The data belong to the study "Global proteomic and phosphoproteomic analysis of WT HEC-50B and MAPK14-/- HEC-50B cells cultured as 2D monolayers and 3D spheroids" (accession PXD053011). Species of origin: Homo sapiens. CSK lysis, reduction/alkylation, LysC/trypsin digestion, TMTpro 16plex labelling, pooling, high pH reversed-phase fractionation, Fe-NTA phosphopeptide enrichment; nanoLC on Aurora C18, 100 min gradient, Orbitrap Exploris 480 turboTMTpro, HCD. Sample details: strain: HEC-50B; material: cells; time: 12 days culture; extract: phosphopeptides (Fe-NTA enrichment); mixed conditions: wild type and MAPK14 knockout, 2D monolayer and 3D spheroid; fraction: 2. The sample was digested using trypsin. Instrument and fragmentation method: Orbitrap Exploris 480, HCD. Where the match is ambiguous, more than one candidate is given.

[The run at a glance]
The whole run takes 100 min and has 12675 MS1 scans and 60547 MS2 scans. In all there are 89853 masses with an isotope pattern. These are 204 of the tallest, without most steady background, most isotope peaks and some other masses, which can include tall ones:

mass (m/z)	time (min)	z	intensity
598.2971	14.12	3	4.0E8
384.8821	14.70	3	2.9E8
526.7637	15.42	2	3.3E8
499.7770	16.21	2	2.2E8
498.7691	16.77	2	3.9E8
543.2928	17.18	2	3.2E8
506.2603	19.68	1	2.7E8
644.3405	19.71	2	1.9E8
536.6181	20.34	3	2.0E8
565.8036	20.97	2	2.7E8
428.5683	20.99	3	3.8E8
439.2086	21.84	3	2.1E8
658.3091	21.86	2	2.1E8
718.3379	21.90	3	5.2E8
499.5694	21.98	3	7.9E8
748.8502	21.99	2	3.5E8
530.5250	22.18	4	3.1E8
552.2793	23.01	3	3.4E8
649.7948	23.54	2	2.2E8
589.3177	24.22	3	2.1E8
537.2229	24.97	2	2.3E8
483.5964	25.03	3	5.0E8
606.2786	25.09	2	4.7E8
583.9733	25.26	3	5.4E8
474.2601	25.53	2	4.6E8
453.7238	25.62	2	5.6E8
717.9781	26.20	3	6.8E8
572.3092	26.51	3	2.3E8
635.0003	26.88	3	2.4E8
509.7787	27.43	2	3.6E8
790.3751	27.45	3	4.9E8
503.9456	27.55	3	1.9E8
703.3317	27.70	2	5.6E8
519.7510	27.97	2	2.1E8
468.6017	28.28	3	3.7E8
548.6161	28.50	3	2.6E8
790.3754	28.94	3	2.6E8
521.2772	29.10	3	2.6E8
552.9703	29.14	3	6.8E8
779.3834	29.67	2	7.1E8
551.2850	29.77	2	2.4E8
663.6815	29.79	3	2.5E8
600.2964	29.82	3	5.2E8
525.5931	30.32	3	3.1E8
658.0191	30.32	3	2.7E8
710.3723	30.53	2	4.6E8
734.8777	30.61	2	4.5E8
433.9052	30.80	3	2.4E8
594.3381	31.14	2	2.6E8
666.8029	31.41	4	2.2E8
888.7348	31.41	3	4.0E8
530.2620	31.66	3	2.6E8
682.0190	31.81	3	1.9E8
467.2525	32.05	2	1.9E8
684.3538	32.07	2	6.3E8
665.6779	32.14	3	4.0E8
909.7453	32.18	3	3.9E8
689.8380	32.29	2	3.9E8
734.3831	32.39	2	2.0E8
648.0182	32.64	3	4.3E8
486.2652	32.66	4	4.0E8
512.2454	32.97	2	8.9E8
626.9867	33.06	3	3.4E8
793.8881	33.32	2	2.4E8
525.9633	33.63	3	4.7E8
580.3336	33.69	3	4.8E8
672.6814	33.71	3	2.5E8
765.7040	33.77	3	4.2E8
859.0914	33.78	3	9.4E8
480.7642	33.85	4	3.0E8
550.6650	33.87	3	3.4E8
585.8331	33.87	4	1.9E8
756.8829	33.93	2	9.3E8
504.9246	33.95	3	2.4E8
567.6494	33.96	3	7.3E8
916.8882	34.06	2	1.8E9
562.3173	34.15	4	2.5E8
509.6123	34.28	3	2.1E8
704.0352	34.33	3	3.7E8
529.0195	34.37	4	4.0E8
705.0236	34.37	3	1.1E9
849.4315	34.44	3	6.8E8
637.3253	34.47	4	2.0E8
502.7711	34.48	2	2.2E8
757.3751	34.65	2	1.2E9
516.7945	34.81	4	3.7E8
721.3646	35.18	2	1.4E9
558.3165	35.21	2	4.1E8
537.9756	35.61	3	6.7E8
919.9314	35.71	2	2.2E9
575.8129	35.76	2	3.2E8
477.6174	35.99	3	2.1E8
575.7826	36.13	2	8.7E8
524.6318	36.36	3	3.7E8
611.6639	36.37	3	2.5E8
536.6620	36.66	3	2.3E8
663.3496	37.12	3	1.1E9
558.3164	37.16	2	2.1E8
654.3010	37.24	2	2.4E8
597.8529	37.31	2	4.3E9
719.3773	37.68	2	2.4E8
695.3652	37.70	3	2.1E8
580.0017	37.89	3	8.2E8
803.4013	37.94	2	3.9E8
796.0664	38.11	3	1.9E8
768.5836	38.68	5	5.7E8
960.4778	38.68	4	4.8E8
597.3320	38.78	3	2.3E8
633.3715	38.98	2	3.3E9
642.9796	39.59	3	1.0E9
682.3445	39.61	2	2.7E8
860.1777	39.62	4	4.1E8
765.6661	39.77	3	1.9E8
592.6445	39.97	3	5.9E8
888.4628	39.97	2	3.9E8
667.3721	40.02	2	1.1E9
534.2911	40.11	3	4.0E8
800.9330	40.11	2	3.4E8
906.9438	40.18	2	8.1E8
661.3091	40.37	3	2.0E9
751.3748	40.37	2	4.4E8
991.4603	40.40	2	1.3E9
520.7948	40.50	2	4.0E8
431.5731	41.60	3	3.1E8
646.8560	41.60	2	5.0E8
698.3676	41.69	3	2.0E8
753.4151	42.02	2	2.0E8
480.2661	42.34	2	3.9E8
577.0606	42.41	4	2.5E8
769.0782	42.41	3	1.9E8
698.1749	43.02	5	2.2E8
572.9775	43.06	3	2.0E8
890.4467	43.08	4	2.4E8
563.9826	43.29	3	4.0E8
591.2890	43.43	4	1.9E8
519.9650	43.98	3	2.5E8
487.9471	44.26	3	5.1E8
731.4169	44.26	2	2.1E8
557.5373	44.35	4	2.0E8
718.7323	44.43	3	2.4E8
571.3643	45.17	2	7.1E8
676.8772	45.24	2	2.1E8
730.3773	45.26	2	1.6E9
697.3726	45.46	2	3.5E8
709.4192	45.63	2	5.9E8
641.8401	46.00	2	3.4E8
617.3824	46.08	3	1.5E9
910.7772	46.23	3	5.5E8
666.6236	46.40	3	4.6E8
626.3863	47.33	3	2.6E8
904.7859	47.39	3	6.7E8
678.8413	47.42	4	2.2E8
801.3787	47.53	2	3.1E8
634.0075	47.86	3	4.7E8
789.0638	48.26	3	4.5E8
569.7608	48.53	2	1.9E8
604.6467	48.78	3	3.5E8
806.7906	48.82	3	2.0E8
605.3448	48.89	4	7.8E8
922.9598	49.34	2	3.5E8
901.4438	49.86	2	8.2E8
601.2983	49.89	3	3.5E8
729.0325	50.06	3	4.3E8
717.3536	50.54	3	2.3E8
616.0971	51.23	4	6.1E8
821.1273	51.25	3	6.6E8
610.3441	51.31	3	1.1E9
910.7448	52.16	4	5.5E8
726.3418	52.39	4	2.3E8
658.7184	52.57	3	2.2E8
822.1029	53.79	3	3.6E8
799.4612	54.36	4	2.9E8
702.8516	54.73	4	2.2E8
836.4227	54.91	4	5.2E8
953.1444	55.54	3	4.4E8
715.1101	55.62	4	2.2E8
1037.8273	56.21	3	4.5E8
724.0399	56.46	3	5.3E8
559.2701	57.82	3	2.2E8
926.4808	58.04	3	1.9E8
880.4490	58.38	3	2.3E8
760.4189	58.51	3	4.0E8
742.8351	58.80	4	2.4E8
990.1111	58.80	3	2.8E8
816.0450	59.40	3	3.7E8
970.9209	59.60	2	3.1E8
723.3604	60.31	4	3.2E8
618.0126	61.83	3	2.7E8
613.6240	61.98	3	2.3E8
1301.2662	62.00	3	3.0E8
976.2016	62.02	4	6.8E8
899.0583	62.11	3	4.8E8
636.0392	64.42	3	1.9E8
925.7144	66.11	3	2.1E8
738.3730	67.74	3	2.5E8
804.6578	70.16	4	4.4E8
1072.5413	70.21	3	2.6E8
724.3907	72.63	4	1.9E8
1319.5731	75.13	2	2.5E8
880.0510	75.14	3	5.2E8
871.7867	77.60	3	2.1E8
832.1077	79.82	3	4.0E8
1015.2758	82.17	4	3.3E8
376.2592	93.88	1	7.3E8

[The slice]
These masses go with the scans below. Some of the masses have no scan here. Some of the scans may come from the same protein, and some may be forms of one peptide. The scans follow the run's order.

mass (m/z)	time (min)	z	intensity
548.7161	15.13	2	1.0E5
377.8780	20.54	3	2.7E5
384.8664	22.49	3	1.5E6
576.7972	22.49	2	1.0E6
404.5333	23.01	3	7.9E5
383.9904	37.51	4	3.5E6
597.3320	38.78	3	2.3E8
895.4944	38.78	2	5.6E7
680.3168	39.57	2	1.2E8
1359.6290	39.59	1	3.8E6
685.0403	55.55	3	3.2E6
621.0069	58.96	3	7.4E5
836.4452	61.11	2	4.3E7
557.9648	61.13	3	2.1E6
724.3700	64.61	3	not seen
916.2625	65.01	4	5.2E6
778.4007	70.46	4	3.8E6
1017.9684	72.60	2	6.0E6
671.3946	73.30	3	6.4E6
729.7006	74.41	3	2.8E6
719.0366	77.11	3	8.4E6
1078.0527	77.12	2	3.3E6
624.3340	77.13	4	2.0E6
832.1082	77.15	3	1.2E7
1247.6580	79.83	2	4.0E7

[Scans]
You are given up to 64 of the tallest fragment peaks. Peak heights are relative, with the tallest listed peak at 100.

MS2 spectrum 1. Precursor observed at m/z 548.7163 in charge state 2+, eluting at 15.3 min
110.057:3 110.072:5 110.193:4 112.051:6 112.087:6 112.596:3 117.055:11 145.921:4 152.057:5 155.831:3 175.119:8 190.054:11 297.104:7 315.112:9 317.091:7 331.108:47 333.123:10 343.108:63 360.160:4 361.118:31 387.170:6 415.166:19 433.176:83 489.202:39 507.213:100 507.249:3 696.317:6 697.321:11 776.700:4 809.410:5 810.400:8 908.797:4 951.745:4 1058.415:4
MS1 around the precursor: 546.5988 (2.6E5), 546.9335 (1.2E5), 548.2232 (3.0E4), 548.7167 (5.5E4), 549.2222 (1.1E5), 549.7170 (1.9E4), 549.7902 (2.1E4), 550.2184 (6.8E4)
Putative IDs:
  (ac)-M(ox)LGGSGS(ph)HGR - low, 45%
  (ac)-M(ox)LGGS(ph)GSHGR - very low, 20%
The site of the modification is ambiguous.
Peak labels (top candidate): 175.119 = y1; 190.054 = b1; 360.160 = b3; 696.317 = y8-H3PO4; 809.410 = y9-H3PO4; 110.072 = imm(H); 112.087 = imm(R-NH3)

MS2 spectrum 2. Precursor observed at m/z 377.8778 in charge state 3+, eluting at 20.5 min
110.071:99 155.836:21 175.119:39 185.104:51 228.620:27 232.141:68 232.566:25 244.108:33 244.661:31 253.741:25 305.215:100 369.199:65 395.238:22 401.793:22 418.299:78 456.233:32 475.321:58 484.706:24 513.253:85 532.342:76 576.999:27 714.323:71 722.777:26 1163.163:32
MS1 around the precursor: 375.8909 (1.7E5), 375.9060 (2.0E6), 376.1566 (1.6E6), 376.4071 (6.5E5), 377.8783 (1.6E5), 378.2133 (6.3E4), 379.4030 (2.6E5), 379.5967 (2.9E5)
Putative IDs:
  (tmtpro)-LGGSGSHGR - high, 99%
Peak labels: 175.119 = y1; 232.141 = y2; 369.199 = y3; 185.104 = y3++; 456.233 = y4; 228.620 = y4++; 513.253 = y5; 714.323 = y8; 418.299 = b1; 475.321 = b2; 532.342 = b3; 110.071 = imm(H); 305.215 = cleaved tag

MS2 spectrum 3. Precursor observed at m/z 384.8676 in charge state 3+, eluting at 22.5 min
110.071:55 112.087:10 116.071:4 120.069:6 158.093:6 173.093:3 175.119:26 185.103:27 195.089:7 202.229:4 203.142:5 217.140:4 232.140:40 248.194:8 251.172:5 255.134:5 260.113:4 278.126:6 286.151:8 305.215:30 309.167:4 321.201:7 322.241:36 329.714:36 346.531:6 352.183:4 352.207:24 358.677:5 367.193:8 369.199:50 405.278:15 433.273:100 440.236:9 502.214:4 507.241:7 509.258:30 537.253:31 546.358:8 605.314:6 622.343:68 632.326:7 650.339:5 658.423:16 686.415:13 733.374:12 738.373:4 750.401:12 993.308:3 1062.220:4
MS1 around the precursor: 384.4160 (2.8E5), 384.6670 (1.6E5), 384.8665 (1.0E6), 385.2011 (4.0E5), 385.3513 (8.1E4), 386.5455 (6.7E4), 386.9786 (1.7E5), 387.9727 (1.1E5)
Putative IDs:
  (tmtpro)-QIS(ph)AHGR - high, 99%
Peak labels: 175.119 = y1; 232.140 = y2; 369.199 = y3; 185.103 = y3++; 440.236 = y4; 433.273 = b1; 546.358 = b2; 158.093 = y1-NH3; 509.258 = y5-H3PO4; 255.134 = y5-H3PO4++; 622.343 = y6-H3PO4; 686.415 = b4-H3PO4; 405.278 = a1; 352.207 = prec-H3PO4+++; 195.089 = int(HG); 110.071 = imm(H); 112.087 = imm(R-NH3); 305.215 = cleaved tag

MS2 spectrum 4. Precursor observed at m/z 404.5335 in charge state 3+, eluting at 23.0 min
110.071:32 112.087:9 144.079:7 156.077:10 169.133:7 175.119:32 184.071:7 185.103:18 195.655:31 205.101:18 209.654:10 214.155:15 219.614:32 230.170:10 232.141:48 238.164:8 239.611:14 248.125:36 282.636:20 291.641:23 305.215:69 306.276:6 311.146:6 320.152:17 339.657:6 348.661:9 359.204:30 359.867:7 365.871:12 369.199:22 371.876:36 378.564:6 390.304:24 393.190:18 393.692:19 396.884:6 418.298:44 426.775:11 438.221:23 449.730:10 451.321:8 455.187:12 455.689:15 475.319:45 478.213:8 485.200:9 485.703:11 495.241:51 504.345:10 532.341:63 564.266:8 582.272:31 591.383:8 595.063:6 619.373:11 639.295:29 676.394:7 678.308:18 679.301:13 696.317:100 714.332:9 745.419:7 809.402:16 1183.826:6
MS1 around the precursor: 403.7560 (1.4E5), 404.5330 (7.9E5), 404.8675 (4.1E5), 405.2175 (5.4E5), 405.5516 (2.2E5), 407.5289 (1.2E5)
Against scan 2, the neutral mass is about 79.97 Da heavier. Recurring here: scan 2's b1, b2, b3, y1, y2, y3 and y3++.
Putative IDs:
  (tmtpro)-LGGSGS(ph)HGR - high, 99%
Peak labels: 175.119 = y1; 232.141 = y2; 369.199 = y3; 185.103 = y3++; 418.298 = b1; 475.319 = b2; 532.341 = b3; 619.373 = b4; 676.394 = b5; 438.221 = y4-H3PO4; 219.614 = y4-H3PO4++; 495.241 = y5-H3PO4; 248.125 = y5-H3PO4++; 582.272 = y6-H3PO4; 291.641 = y6-H3PO4++; 639.295 = y7-H3PO4; 320.152 = y7-H3PO4++; 696.317 = y8-H3PO4; 348.661 = y8-H3PO4++; 745.419 = b6-H3PO4; 390.304 = a1; 504.345 = a3; 591.383 = a4; 371.876 = prec-H3PO4+++; 110.071 = imm(H); 112.087 = imm(R-NH3); 305.215 = cleaved tag

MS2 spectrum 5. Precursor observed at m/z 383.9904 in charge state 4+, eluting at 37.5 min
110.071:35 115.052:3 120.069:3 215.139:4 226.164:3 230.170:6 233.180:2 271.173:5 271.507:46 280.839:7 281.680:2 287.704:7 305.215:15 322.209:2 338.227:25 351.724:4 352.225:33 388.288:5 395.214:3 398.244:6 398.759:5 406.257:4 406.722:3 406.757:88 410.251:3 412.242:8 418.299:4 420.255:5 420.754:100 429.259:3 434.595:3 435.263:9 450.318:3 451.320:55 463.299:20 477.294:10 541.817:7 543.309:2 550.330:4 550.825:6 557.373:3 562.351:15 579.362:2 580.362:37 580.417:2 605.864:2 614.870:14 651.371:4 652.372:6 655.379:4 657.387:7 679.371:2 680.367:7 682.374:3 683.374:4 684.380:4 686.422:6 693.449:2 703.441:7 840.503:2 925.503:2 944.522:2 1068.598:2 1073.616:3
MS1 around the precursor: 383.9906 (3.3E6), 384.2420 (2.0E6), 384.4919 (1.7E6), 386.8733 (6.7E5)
Putative IDs:
  (tmtpro)-IREHLEK(tmtpro) - low, 60%
  (tmtpro)-LREHIEK(tmtpro) - very low, 35%
Leucine and isoleucine cannot be told apart here.
Peak labels (top candidate): 451.320 = y1; 226.164 = y1++; 580.362 = y2; 693.449 = y3; 418.299 = b1; 287.704 = b2++; 703.441 = b3; 352.225 = b3++; 840.503 = b4; 420.754 = b4++; 280.839 = b4+++; 477.294 = b5++; 541.817 = b6++; 562.351 = y2-H2O; 281.680 = y2-H2O++; 557.373 = b2-NH3; 686.422 = b3-NH3; 412.242 = b4-NH3++; 110.071 = imm(H); 305.215 = cleaved tag

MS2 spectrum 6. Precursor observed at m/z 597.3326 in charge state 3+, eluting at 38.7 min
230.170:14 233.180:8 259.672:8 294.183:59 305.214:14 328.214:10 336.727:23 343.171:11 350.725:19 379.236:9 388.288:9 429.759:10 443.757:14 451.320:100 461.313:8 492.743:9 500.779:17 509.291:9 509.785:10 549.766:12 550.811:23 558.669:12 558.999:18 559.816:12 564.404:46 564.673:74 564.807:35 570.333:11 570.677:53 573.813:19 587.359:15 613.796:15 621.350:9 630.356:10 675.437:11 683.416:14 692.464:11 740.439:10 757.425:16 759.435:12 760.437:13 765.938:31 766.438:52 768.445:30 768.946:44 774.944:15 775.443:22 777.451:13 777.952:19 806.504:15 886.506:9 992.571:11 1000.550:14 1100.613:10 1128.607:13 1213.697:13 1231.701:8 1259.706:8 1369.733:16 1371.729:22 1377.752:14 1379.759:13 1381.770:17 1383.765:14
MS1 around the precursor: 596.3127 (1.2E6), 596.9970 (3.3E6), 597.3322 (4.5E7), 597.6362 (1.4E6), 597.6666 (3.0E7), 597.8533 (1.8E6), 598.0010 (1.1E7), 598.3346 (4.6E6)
Putative IDs:
  (tmtpro)-RGS(ph)IGENQIK(tmtpro) - high, 99%
Peak labels: 451.320 = y1; 564.404 = y2; 692.464 = y3; 806.504 = y4; 992.571 = y6; 461.313 = b1; 259.672 = b2++; 343.171 = b3++; 492.743 = b6++; 549.766 = b7++; 613.796 = b8++; 675.437 = y3-NH3; 1231.701 = y9-H3PO4; 587.359 = b3-H3PO4; 294.183 = b3-H3PO4++; 350.725 = b4-H3PO4++; 379.236 = b5-H3PO4++; 886.506 = b6-H3PO4; 443.757 = b6-H3PO4++; 1000.550 = b7-H3PO4; 500.779 = b7-H3PO4++; 1128.607 = b8-H3PO4; 564.807 = b8-H3PO4++; 621.350 = b9-H3PO4++; 564.673 = prec-H3PO4+++; 305.214 = cleaved tag

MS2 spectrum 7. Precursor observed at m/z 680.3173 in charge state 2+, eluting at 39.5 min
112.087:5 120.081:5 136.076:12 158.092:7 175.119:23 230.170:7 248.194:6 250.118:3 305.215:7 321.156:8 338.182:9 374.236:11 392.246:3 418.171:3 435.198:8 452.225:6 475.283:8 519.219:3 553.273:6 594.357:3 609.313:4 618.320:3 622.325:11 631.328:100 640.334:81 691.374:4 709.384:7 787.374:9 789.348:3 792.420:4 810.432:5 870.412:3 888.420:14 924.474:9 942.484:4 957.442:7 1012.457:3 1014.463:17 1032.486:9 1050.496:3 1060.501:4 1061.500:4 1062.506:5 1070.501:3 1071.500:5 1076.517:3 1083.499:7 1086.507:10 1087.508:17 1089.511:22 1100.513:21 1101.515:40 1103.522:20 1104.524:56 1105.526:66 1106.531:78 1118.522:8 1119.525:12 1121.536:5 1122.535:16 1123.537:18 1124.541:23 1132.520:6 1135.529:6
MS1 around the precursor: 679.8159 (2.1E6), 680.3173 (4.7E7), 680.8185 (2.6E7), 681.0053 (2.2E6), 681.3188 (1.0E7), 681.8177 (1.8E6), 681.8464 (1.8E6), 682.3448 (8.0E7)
Putative IDs:
  (tmtpro)-S(ph)TFSTNYR - fairly high, 85%
  (tmtpro)-ST(ph)FSTNYR - very low, 15%
The site of the modification is ambiguous.
Peak labels (top candidate): 175.119 = y1; 338.182 = y2; 452.225 = y3; 553.273 = y4; 787.374 = y6; 888.420 = y7; 158.092 = y1-NH3; 321.156 = y2-NH3; 435.198 = y3-NH3; 870.412 = y7-H2O; 475.283 = b2-H3PO4; 709.384 = b4-H3PO4; 789.348 = b4-H2O; 810.432 = b5-H3PO4; 924.474 = b6-H3PO4; 631.328 = prec-H3PO4++; 112.087 = imm(R-NH3); 120.081 = imm(F); 136.076 = imm(Y); 305.215 = cleaved tag

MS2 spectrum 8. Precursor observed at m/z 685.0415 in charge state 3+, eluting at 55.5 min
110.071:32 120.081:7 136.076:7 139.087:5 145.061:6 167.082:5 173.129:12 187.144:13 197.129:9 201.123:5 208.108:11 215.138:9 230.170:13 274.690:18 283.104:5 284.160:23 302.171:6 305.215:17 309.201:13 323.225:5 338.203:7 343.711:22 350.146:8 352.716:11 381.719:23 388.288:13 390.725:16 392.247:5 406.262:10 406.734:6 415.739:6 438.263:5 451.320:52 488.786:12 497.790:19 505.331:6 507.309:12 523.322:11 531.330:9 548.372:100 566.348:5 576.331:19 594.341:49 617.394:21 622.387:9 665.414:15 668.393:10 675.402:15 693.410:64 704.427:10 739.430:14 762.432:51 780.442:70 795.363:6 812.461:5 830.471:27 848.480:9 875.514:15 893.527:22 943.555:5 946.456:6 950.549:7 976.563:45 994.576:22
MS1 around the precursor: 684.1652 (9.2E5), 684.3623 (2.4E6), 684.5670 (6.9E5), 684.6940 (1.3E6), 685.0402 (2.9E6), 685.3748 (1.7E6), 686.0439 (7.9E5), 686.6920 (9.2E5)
Putative IDs:
  (tmtpro)-TTSVSLTIGSSS(ph)PK(tmtpro) - high, 98%
Peak labels: 451.320 = y1; 548.372 = y2; 274.690 = y2++; 946.456 = y6; 406.262 = b1; 507.309 = b2; 594.341 = b3; 693.410 = b4; 780.442 = b5; 893.527 = b6; 994.576 = b7; 617.394 = y3-H3PO4; 309.201 = y3-H3PO4++; 704.427 = y4-H3PO4; 352.716 = y4-H3PO4++; 848.480 = y6-H3PO4; 576.331 = b3-H2O; 675.402 = b4-H2O; 762.432 = b5-H2O; 875.514 = b6-H2O; 976.563 = b7-H2O; 566.348 = a3; 665.414 = a4; 145.061 = int(GS); 173.129 = int(SL-CO); 187.144 = int(LT-CO); 197.129 = int(LT-H2O); 201.123 = int(SL); 215.138 = int(LT); 284.160 = int(SLT-H2O); 302.171 = int(SLT); 305.215 = cleaved tag

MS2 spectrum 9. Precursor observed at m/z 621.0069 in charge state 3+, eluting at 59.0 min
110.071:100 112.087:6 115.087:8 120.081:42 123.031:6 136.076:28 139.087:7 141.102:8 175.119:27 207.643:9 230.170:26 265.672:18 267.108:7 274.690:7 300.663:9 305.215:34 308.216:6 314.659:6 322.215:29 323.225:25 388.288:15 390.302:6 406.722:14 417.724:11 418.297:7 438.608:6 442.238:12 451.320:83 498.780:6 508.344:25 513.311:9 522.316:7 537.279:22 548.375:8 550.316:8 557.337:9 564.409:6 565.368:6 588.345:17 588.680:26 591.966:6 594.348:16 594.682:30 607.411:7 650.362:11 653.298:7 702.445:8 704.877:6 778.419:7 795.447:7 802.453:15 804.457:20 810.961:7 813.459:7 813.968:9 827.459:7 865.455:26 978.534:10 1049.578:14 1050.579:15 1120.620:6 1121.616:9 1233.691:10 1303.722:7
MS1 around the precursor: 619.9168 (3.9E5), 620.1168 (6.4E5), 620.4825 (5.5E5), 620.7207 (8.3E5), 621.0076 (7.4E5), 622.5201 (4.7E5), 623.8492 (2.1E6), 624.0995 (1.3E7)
Putative IDs:
  (tmtpro)-RS(ph)LAALSQIAYQR - high, 99%
Peak labels: 175.119 = y1; 537.279 = y4; 650.362 = y5; 778.419 = y6; 865.455 = y7; 978.534 = y8; 1049.578 = y9; 1120.620 = y10; 1233.691 = y11; 314.659 = b2++; 406.722 = b4++; 442.238 = b5++; 498.780 = b6++; 265.672 = b2-H3PO4++; 322.215 = b3-H3PO4++; 557.337 = b8-H3PO4++; 588.345 = prec-H3PO4+++; 112.087 = imm(R-NH3); 136.076 = imm(Y); 305.215 = cleaved tag; 588.680 = prec-H3PO4+++ M+1; 1050.579 = y9 M+1; 1121.616 = y10 M+1

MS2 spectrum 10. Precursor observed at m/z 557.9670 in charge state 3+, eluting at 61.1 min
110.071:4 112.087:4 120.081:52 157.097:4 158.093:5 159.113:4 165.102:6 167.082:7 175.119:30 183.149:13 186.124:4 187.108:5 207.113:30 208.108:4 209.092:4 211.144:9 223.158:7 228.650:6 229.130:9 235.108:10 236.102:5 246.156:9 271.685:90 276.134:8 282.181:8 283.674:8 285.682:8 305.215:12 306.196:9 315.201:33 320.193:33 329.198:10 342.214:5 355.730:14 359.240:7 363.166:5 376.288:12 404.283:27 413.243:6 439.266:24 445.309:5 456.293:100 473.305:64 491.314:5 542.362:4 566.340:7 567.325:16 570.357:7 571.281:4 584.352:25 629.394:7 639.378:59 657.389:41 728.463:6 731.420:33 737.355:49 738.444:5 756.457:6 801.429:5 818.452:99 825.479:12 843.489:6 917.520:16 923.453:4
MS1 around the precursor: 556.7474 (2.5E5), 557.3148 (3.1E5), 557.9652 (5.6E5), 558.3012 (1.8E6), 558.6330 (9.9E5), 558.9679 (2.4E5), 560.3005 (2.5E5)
Putative IDs:
  (tmtpro)-VS(ph)PSVSFQPLAR - high, 99%
Peak labels: 175.119 = y1; 246.156 = y2; 359.240 = y3; 456.293 = y4; 228.650 = y4++; 584.352 = y5; 731.420 = y6; 818.452 = y7; 917.520 = y8; 404.283 = b1; 571.281 = b2; 158.093 = y1-NH3; 229.130 = y2-NH3; 342.214 = y3-NH3; 439.266 = y4-NH3; 567.325 = y5-NH3; 801.429 = y7-NH3; 473.305 = b2-H3PO4; 570.357 = b3-H3PO4; 657.389 = b4-H3PO4; 737.355 = b4-H2O; 756.457 = b5-H3PO4; 843.489 = b6-H3PO4; 923.453 = b6-H2O; 376.288 = a1; 159.113 = int(SV-CO); 183.149 = int(PL-CO); 187.108 = int(SV); 207.113 = int(SF-CO); 211.144 = int(PL); 235.108 = int(SF); 276.134 = int(FQ); 282.181 = int(PLA); 363.166 = int(SFQ); 112.087 = imm(R-NH3); 120.081 = imm(F); 305.215 = cleaved tag

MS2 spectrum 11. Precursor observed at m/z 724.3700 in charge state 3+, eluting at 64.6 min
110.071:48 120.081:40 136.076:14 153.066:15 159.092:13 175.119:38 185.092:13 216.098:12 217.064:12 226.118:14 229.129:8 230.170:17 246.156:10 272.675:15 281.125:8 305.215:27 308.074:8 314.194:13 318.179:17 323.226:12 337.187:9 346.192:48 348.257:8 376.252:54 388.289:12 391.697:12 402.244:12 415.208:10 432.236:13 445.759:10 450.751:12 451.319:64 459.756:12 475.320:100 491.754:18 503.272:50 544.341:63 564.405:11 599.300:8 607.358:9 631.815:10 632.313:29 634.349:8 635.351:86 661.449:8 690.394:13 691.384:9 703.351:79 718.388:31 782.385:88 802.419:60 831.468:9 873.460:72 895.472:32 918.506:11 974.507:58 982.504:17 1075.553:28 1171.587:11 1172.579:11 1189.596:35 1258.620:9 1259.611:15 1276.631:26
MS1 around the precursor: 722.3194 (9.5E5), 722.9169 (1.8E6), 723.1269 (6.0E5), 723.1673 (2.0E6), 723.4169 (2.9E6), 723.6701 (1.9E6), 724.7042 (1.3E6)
Putative IDs:
  (tmtpro)-AVC(cam)M(ox)LSNTTAVAEAWAR - high, 99%
Peak labels: 175.119 = y1; 246.156 = y2; 432.236 = y3; 503.272 = y4; 632.313 = y5; 703.351 = y6; 802.419 = y7; 873.460 = y8; 974.507 = y9; 1075.553 = y10; 1189.596 = y11; 1276.631 = y12; 376.252 = b1; 475.320 = b2; 635.351 = b3; 782.385 = b4; 895.472 = b5; 982.504 = b6; 229.129 = y2-NH3; 415.208 = y3-NH3; 1171.587 = y11-H2O; 1172.579 = y11-NH3; 1258.620 = y12-H2O; 1259.611 = y12-NH3; 718.388 = b4-CH4SO; 831.468 = b5-CH4SO; 918.506 = b6-CH4SO; 348.257 = a1; 607.358 = a3; 216.098 = int(NT); 308.074 = int(C(cam)M(ox)); 159.092 = imm(W); 305.215 = cleaved tag

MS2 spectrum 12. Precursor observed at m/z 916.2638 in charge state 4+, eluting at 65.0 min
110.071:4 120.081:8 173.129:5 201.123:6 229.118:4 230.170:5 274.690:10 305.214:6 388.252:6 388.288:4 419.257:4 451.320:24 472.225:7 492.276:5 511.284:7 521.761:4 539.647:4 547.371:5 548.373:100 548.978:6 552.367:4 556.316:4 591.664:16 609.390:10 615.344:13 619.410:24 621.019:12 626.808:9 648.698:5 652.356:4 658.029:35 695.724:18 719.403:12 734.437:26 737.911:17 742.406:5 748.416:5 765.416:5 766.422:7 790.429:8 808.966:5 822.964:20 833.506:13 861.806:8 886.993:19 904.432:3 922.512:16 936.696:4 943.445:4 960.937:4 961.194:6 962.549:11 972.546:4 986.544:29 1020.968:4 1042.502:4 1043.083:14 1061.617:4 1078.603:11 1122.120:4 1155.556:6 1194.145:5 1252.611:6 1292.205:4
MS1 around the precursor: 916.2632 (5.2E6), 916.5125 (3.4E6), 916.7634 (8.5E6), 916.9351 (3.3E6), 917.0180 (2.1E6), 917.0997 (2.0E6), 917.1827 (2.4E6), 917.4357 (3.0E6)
Putative IDs:
  (tmtpro)-NHEEEVK(tmtpro)GLQAQIASSGLTVEVDAPK(tmtpro) - high, 99%
Peak labels: 451.320 = y1; 548.373 = y2; 274.690 = y2++; 619.410 = y3; 734.437 = y4; 833.506 = y5; 962.549 = y6; 1061.617 = y7; 419.257 = b1; 556.316 = b2; 943.445 = b5; 472.225 = b5++; 521.761 = b6++; 737.911 = b7++; 492.276 = b7+++; 766.422 = b8++; 511.284 = b8+++; 822.964 = b9++; 548.978 = b9+++; 886.993 = b10++; 591.664 = b10+++; 922.512 = b11++; 615.344 = b11+++; 986.544 = b12++; 658.029 = b12+++; 1043.083 = b13++; 695.724 = b13+++; 1078.603 = b14++; 719.403 = b14+++; 1122.120 = b15++; 748.416 = b15+++; 1194.145 = b17++; 1292.205 = b19-H2O++; 173.129 = int(TV-CO); 201.123 = int(TV); 229.118 = int(EV); 110.071 = imm(H); 305.214 = cleaved tag

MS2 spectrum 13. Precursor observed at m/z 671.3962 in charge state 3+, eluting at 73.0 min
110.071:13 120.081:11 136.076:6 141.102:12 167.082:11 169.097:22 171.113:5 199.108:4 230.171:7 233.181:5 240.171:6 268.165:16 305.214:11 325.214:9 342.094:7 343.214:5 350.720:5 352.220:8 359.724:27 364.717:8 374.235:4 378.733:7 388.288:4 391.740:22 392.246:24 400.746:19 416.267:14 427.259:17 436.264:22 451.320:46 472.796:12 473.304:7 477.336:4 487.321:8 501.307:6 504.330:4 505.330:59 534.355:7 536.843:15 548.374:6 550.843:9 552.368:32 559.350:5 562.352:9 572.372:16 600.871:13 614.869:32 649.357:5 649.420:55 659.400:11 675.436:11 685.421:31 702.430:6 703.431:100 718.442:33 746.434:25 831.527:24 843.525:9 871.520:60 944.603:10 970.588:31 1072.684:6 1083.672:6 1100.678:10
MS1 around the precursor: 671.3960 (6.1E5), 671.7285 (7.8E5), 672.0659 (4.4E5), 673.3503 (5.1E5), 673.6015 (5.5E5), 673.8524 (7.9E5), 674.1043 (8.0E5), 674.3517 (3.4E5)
Putative IDs:
  (tmtpro)-SLPTPAVLLS(ph)PTK(tmtpro) - high, 99%
Peak labels: 451.320 = y1; 552.368 = y2; 649.420 = y3; 325.214 = y3++; 392.246 = b1; 505.330 = b2; 703.431 = b4; 871.520 = b6; 970.588 = b7; 1083.672 = b8; 534.355 = y2-H2O; 718.442 = y4-H3PO4; 359.724 = y4-H3PO4++; 831.527 = y5-H3PO4; 416.267 = y5-H3PO4++; 944.603 = y6-H3PO4; 487.321 = b2-H2O; 685.421 = b4-H2O; 477.336 = a2; 675.436 = a4; 843.525 = a6; 141.102 = int(PA-CO); 169.097 = int(PA); 171.113 = int(AV); 199.108 = int(PT); 268.165 = int(PAV); 305.214 = cleaved tag

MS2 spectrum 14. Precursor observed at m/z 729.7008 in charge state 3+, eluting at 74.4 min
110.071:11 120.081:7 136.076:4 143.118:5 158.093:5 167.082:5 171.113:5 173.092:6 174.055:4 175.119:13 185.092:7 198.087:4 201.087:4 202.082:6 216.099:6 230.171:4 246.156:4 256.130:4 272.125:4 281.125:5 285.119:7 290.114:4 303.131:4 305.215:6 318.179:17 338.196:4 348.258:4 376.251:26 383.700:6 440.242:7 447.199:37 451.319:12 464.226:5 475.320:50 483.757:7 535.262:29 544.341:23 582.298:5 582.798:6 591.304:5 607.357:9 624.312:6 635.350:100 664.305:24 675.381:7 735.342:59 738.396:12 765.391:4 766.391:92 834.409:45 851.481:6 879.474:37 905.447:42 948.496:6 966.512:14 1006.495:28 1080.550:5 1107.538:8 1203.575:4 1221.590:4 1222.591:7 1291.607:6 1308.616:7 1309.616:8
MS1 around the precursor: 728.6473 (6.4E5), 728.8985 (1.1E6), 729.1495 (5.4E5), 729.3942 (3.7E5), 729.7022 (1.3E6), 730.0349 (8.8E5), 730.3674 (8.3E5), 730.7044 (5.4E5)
Relative to scan 11, this peptide measures about 15.99 Da heavier. The peaks in common include scan 11's b1, b2, b3, y1 and y2.
Putative IDs:
  (tmtpro)-AVC(cam)MLSNTTAVAEAW(diox)AR - fairly high, 90%
Peak labels: 175.119 = y1; 246.156 = y2; 464.226 = y3; 535.262 = y4; 664.305 = y5; 735.342 = y6; 834.409 = y7; 905.447 = y8; 1006.495 = y9; 1107.538 = y10; 1221.590 = y11; 1308.616 = y12; 376.251 = b1; 475.320 = b2; 635.350 = b3; 766.391 = b4; 879.474 = b5; 966.512 = b6; 1080.550 = b7; 158.093 = y1-NH3; 447.199 = y3-NH3; 1203.575 = y11-H2O; 948.496 = b6-H2O; 348.258 = a1; 607.357 = a3; 738.396 = a4; 851.481 = a5; 143.118 = int(AV-CO); 171.113 = int(AV); 173.092 = int(TA); 198.087 = int(NT-H2O); 201.087 = int(AE); 202.082 = int(SN); 216.099 = int(NT); 272.125 = int(AEA); 285.119 = int(SNT-H2O); 290.114 = int(AW(diox)); 303.131 = int(SNT); 305.215 = cleaved tag; 1309.616 = y12 M+1

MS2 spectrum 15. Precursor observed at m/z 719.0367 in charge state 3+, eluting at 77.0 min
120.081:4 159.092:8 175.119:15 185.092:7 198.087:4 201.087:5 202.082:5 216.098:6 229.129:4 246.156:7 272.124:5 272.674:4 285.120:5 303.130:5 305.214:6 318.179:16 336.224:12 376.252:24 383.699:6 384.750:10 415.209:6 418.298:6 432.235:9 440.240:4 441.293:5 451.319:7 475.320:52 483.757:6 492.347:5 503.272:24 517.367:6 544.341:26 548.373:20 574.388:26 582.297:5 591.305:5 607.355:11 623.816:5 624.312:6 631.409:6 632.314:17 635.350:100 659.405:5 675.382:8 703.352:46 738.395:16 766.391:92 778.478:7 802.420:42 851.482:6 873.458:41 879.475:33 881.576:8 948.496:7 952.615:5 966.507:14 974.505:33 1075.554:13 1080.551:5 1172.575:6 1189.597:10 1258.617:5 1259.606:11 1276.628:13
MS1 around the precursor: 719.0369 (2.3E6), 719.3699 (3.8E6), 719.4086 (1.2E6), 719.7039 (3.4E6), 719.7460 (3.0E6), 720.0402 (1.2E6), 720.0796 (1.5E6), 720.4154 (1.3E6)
Against scan 11, the neutral mass is about 16.00 Da lighter. The peaks in common include that scan's y5, y6, y7, y8, y9, y10, y11 and y12. Shifted by that mass: that scan's b4 to 766.391, b5 to 879.475, b6 to 966.507.
Putative IDs:
  (tmtpro)-AVC(cam)MLSNTTAVAEAWAR - high, 99%
Peak labels: 175.119 = y1; 246.156 = y2; 432.235 = y3; 503.272 = y4; 632.314 = y5; 703.352 = y6; 802.420 = y7; 873.458 = y8; 974.505 = y9; 1075.554 = y10; 1189.597 = y11; 1276.628 = y12; 376.252 = b1; 475.320 = b2; 635.350 = b3; 766.391 = b4; 879.475 = b5; 966.507 = b6; 1080.551 = b7; 229.129 = y2-NH3; 415.209 = y3-NH3; 1172.575 = y11-NH3; 1258.617 = y12-H2O; 1259.606 = y12-NH3; 948.496 = b6-H2O; 607.355 = a3; 738.395 = a4; 851.482 = a5; 198.087 = int(NT-H2O); 201.087 = int(AE); 202.082 = int(SN); 216.098 = int(NT); 272.124 = int(AEA); 285.120 = int(SNT-H2O); 303.130 = int(SNT); 159.092 = imm(W); 305.214 = cleaved tag

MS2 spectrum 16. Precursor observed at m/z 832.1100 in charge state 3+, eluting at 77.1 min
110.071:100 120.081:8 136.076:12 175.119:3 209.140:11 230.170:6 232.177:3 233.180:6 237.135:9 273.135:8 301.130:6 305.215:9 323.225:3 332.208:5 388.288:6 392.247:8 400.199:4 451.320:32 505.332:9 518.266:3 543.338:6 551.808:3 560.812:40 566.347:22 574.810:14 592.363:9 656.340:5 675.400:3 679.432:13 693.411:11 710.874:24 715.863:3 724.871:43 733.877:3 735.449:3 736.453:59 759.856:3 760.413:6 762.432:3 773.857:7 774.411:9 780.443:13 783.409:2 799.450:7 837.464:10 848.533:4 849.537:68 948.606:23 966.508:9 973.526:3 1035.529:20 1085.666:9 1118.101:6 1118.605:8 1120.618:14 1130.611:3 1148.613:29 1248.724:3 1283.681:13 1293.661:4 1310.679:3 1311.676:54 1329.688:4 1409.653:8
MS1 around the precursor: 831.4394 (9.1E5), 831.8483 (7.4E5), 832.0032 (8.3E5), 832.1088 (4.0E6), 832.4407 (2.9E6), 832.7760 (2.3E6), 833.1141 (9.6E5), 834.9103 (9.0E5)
Putative IDs:
  (tmtpro)-SLSTSGES(ph)LYHVLGLDK(tmtpro) - high, 99%
Peak labels: 451.320 = y1; 566.347 = y2; 679.432 = y3; 736.453 = y4; 849.537 = y5; 948.606 = y6; 1085.666 = y7; 543.338 = y7++; 1248.724 = y8; 392.247 = b1; 505.332 = b2; 592.363 = b3; 693.411 = b4; 780.443 = b5; 837.464 = b6; 966.508 = b7; 1409.653 = b10; 773.857 = b11++; 675.400 = b4-H2O; 762.432 = b5-H2O; 1035.529 = b8-H3PO4; 1148.613 = b9-H3PO4; 1311.676 = b10-H3PO4; 724.871 = b11-H3PO4++; 774.411 = b12-H3PO4++; 799.450 = prec-H3PO4+++; 209.140 = int(HV-CO); 237.135 = int(HV); 273.135 = int(YH-CO); 301.130 = int(YH); 400.199 = int(YHV); 110.071 = imm(H); 136.076 = imm(Y); 305.215 = cleaved tag

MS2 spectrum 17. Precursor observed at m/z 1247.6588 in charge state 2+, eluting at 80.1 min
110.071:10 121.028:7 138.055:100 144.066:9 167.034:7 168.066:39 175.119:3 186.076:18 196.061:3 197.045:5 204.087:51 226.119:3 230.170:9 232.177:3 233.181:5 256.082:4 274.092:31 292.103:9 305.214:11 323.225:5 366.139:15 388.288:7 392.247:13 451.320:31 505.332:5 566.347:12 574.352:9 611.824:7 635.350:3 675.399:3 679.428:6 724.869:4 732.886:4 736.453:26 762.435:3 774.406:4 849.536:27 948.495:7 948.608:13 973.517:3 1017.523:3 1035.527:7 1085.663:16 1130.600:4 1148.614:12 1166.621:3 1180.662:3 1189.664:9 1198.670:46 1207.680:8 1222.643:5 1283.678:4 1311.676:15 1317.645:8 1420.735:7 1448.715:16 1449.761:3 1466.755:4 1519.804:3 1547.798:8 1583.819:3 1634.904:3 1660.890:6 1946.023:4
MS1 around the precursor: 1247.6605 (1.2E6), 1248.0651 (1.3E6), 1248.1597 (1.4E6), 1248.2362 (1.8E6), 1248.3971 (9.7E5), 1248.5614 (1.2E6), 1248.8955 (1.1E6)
The same neutral mass as scan 16, in a different charge state, but 3 min later. A modification may sit on another residue here, which would move the fragments between the two sites. Recurring here: that scan's b2, y1, y2, y3, y4, y5, y6 and y7.
Putative IDs:
  (tmtpro)-SLS(ph)TSGESLYHVLGLDK(tmtpro) - medium, 75%
  (tmtpro)-SLSTS(ph)GESLYHVLGLDK(tmtpro) - very low, 10%
  (tmtpro)-SLST(ph)SGESLYHVLGLDK(tmtpro) - very low, 10%
The site of the modification is ambiguous.
Peak labels (top candidate): 451.320 = y1; 566.347 = y2; 679.428 = y3; 736.453 = y4; 849.536 = y5; 948.608 = y6; 1085.663 = y7; 1634.904 = y12; 392.247 = b1; 505.332 = b2; 574.352 = b3-H3PO4; 675.399 = b4-H3PO4; 762.435 = b5-H3PO4; 948.495 = b7-H3PO4; 1035.527 = b8-H3PO4; 1148.614 = b9-H3PO4; 1311.676 = b10-H3PO4; 724.869 = b11-H3PO4++; 1547.798 = b12-H3PO4; 774.406 = b12-H3PO4++; 1660.890 = b13-H3PO4; 1946.023 = b16-H3PO4; 973.517 = b16-H3PO4++; 1198.670 = prec-H3PO4++; 110.071 = imm(H); 305.214 = cleaved tag

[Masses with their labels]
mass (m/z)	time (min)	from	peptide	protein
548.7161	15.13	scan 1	(ac)-M(ox)LGGSGS(ph)HGR (only a guess)	CALD1, if the peptide is right
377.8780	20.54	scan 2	(tmtpro)-LGGSGSHGR	CALD1
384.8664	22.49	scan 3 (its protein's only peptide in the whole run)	(tmtpro)-QIS(ph)AHGR	DCLK2 (rests on one peptide)
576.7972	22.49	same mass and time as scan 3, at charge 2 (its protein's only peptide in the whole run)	(tmtpro)-QIS(ph)AHGR	DCLK2 (rests on one peptide)
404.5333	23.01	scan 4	(tmtpro)-LGGSGS(ph)HGR	CALD1
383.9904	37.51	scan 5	(tmtpro)-IREHLEK(tmtpro) (I or L uncertain)	KRT18 (or a close relative)
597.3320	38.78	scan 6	(tmtpro)-RGS(ph)IGENQIK(tmtpro)	a variant or close relative of CALD1
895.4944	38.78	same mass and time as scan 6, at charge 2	(tmtpro)-RGS(ph)IGENQIK(tmtpro)	a variant or close relative of CALD1
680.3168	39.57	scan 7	(tmtpro)-S(ph)TFSTNYR (site uncertain)	KRT18 (or a close relative)
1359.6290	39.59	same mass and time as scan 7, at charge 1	(tmtpro)-S(ph)TFSTNYR (site uncertain)	KRT18 (or a close relative)
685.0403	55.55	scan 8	(tmtpro)-TTSVSLTIGSSS(ph)PK(tmtpro)	PALLD
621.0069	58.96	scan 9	(tmtpro)-RS(ph)LAALSQIAYQR	CALD1
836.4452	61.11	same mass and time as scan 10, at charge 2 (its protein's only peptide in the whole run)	(tmtpro)-VS(ph)PSVSFQPLAR	MAVS (rests on one peptide)
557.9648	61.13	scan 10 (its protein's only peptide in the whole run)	(tmtpro)-VS(ph)PSVSFQPLAR	MAVS (rests on one peptide)
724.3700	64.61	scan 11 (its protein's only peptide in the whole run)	(tmtpro)-AVC(cam)M(ox)LSNTTAVAEAWAR	TUBA1C (rests on one peptide)
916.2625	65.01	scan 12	(tmtpro)-NHEEEVK(tmtpro)GLQAQIASSGLTVEVDAPK(tmtpro)	KRT18 (or a close relative)
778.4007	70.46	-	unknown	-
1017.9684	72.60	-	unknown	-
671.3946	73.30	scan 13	(tmtpro)-SLPTPAVLLS(ph)PTK(tmtpro)	PALLD
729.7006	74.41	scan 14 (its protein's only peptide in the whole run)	(tmtpro)-AVC(cam)MLSNTTAVAEAW(diox)AR	TUBA1C (rests on one peptide)
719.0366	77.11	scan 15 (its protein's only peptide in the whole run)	(tmtpro)-AVC(cam)MLSNTTAVAEAWAR	TUBA1C (rests on one peptide)
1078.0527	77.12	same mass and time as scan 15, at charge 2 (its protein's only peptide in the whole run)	(tmtpro)-AVC(cam)MLSNTTAVAEAWAR	TUBA1C (rests on one peptide)
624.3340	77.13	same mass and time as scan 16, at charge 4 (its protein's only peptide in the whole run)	(tmtpro)-SLSTSGES(ph)LYHVLGLDK(tmtpro)	DNAJC5 (rests on one peptide)
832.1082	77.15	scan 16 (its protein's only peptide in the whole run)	(tmtpro)-SLSTSGES(ph)LYHVLGLDK(tmtpro)	DNAJC5 (rests on one peptide)
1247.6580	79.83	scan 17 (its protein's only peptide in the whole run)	(tmtpro)-SLS(ph)TSGESLYHVLGLDK(tmtpro) (site uncertain)	DNAJC5 (rests on one peptide)

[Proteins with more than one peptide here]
- Scans 2, 4, 6 and 9: 3 peptides of Isoform 3 of Caldesmon (CALD1, Q05682-3) or of its close relatives. Scan 1 may belong here too.
- Scans 5, 7 and 12: 3 peptides of Keratin, type I cytoskeletal 18 (KRT18, P05783). These scans cover residues 7-14, 112-118 and 216-241 of its 430 residues. 1 of the peptides could also come from a close relative.
- Scans 8 and 13: 2 peptides of Palladin (PALLD, Q8WX93). These scans cover residues 390-403 and 632-644 of its 1383 residues.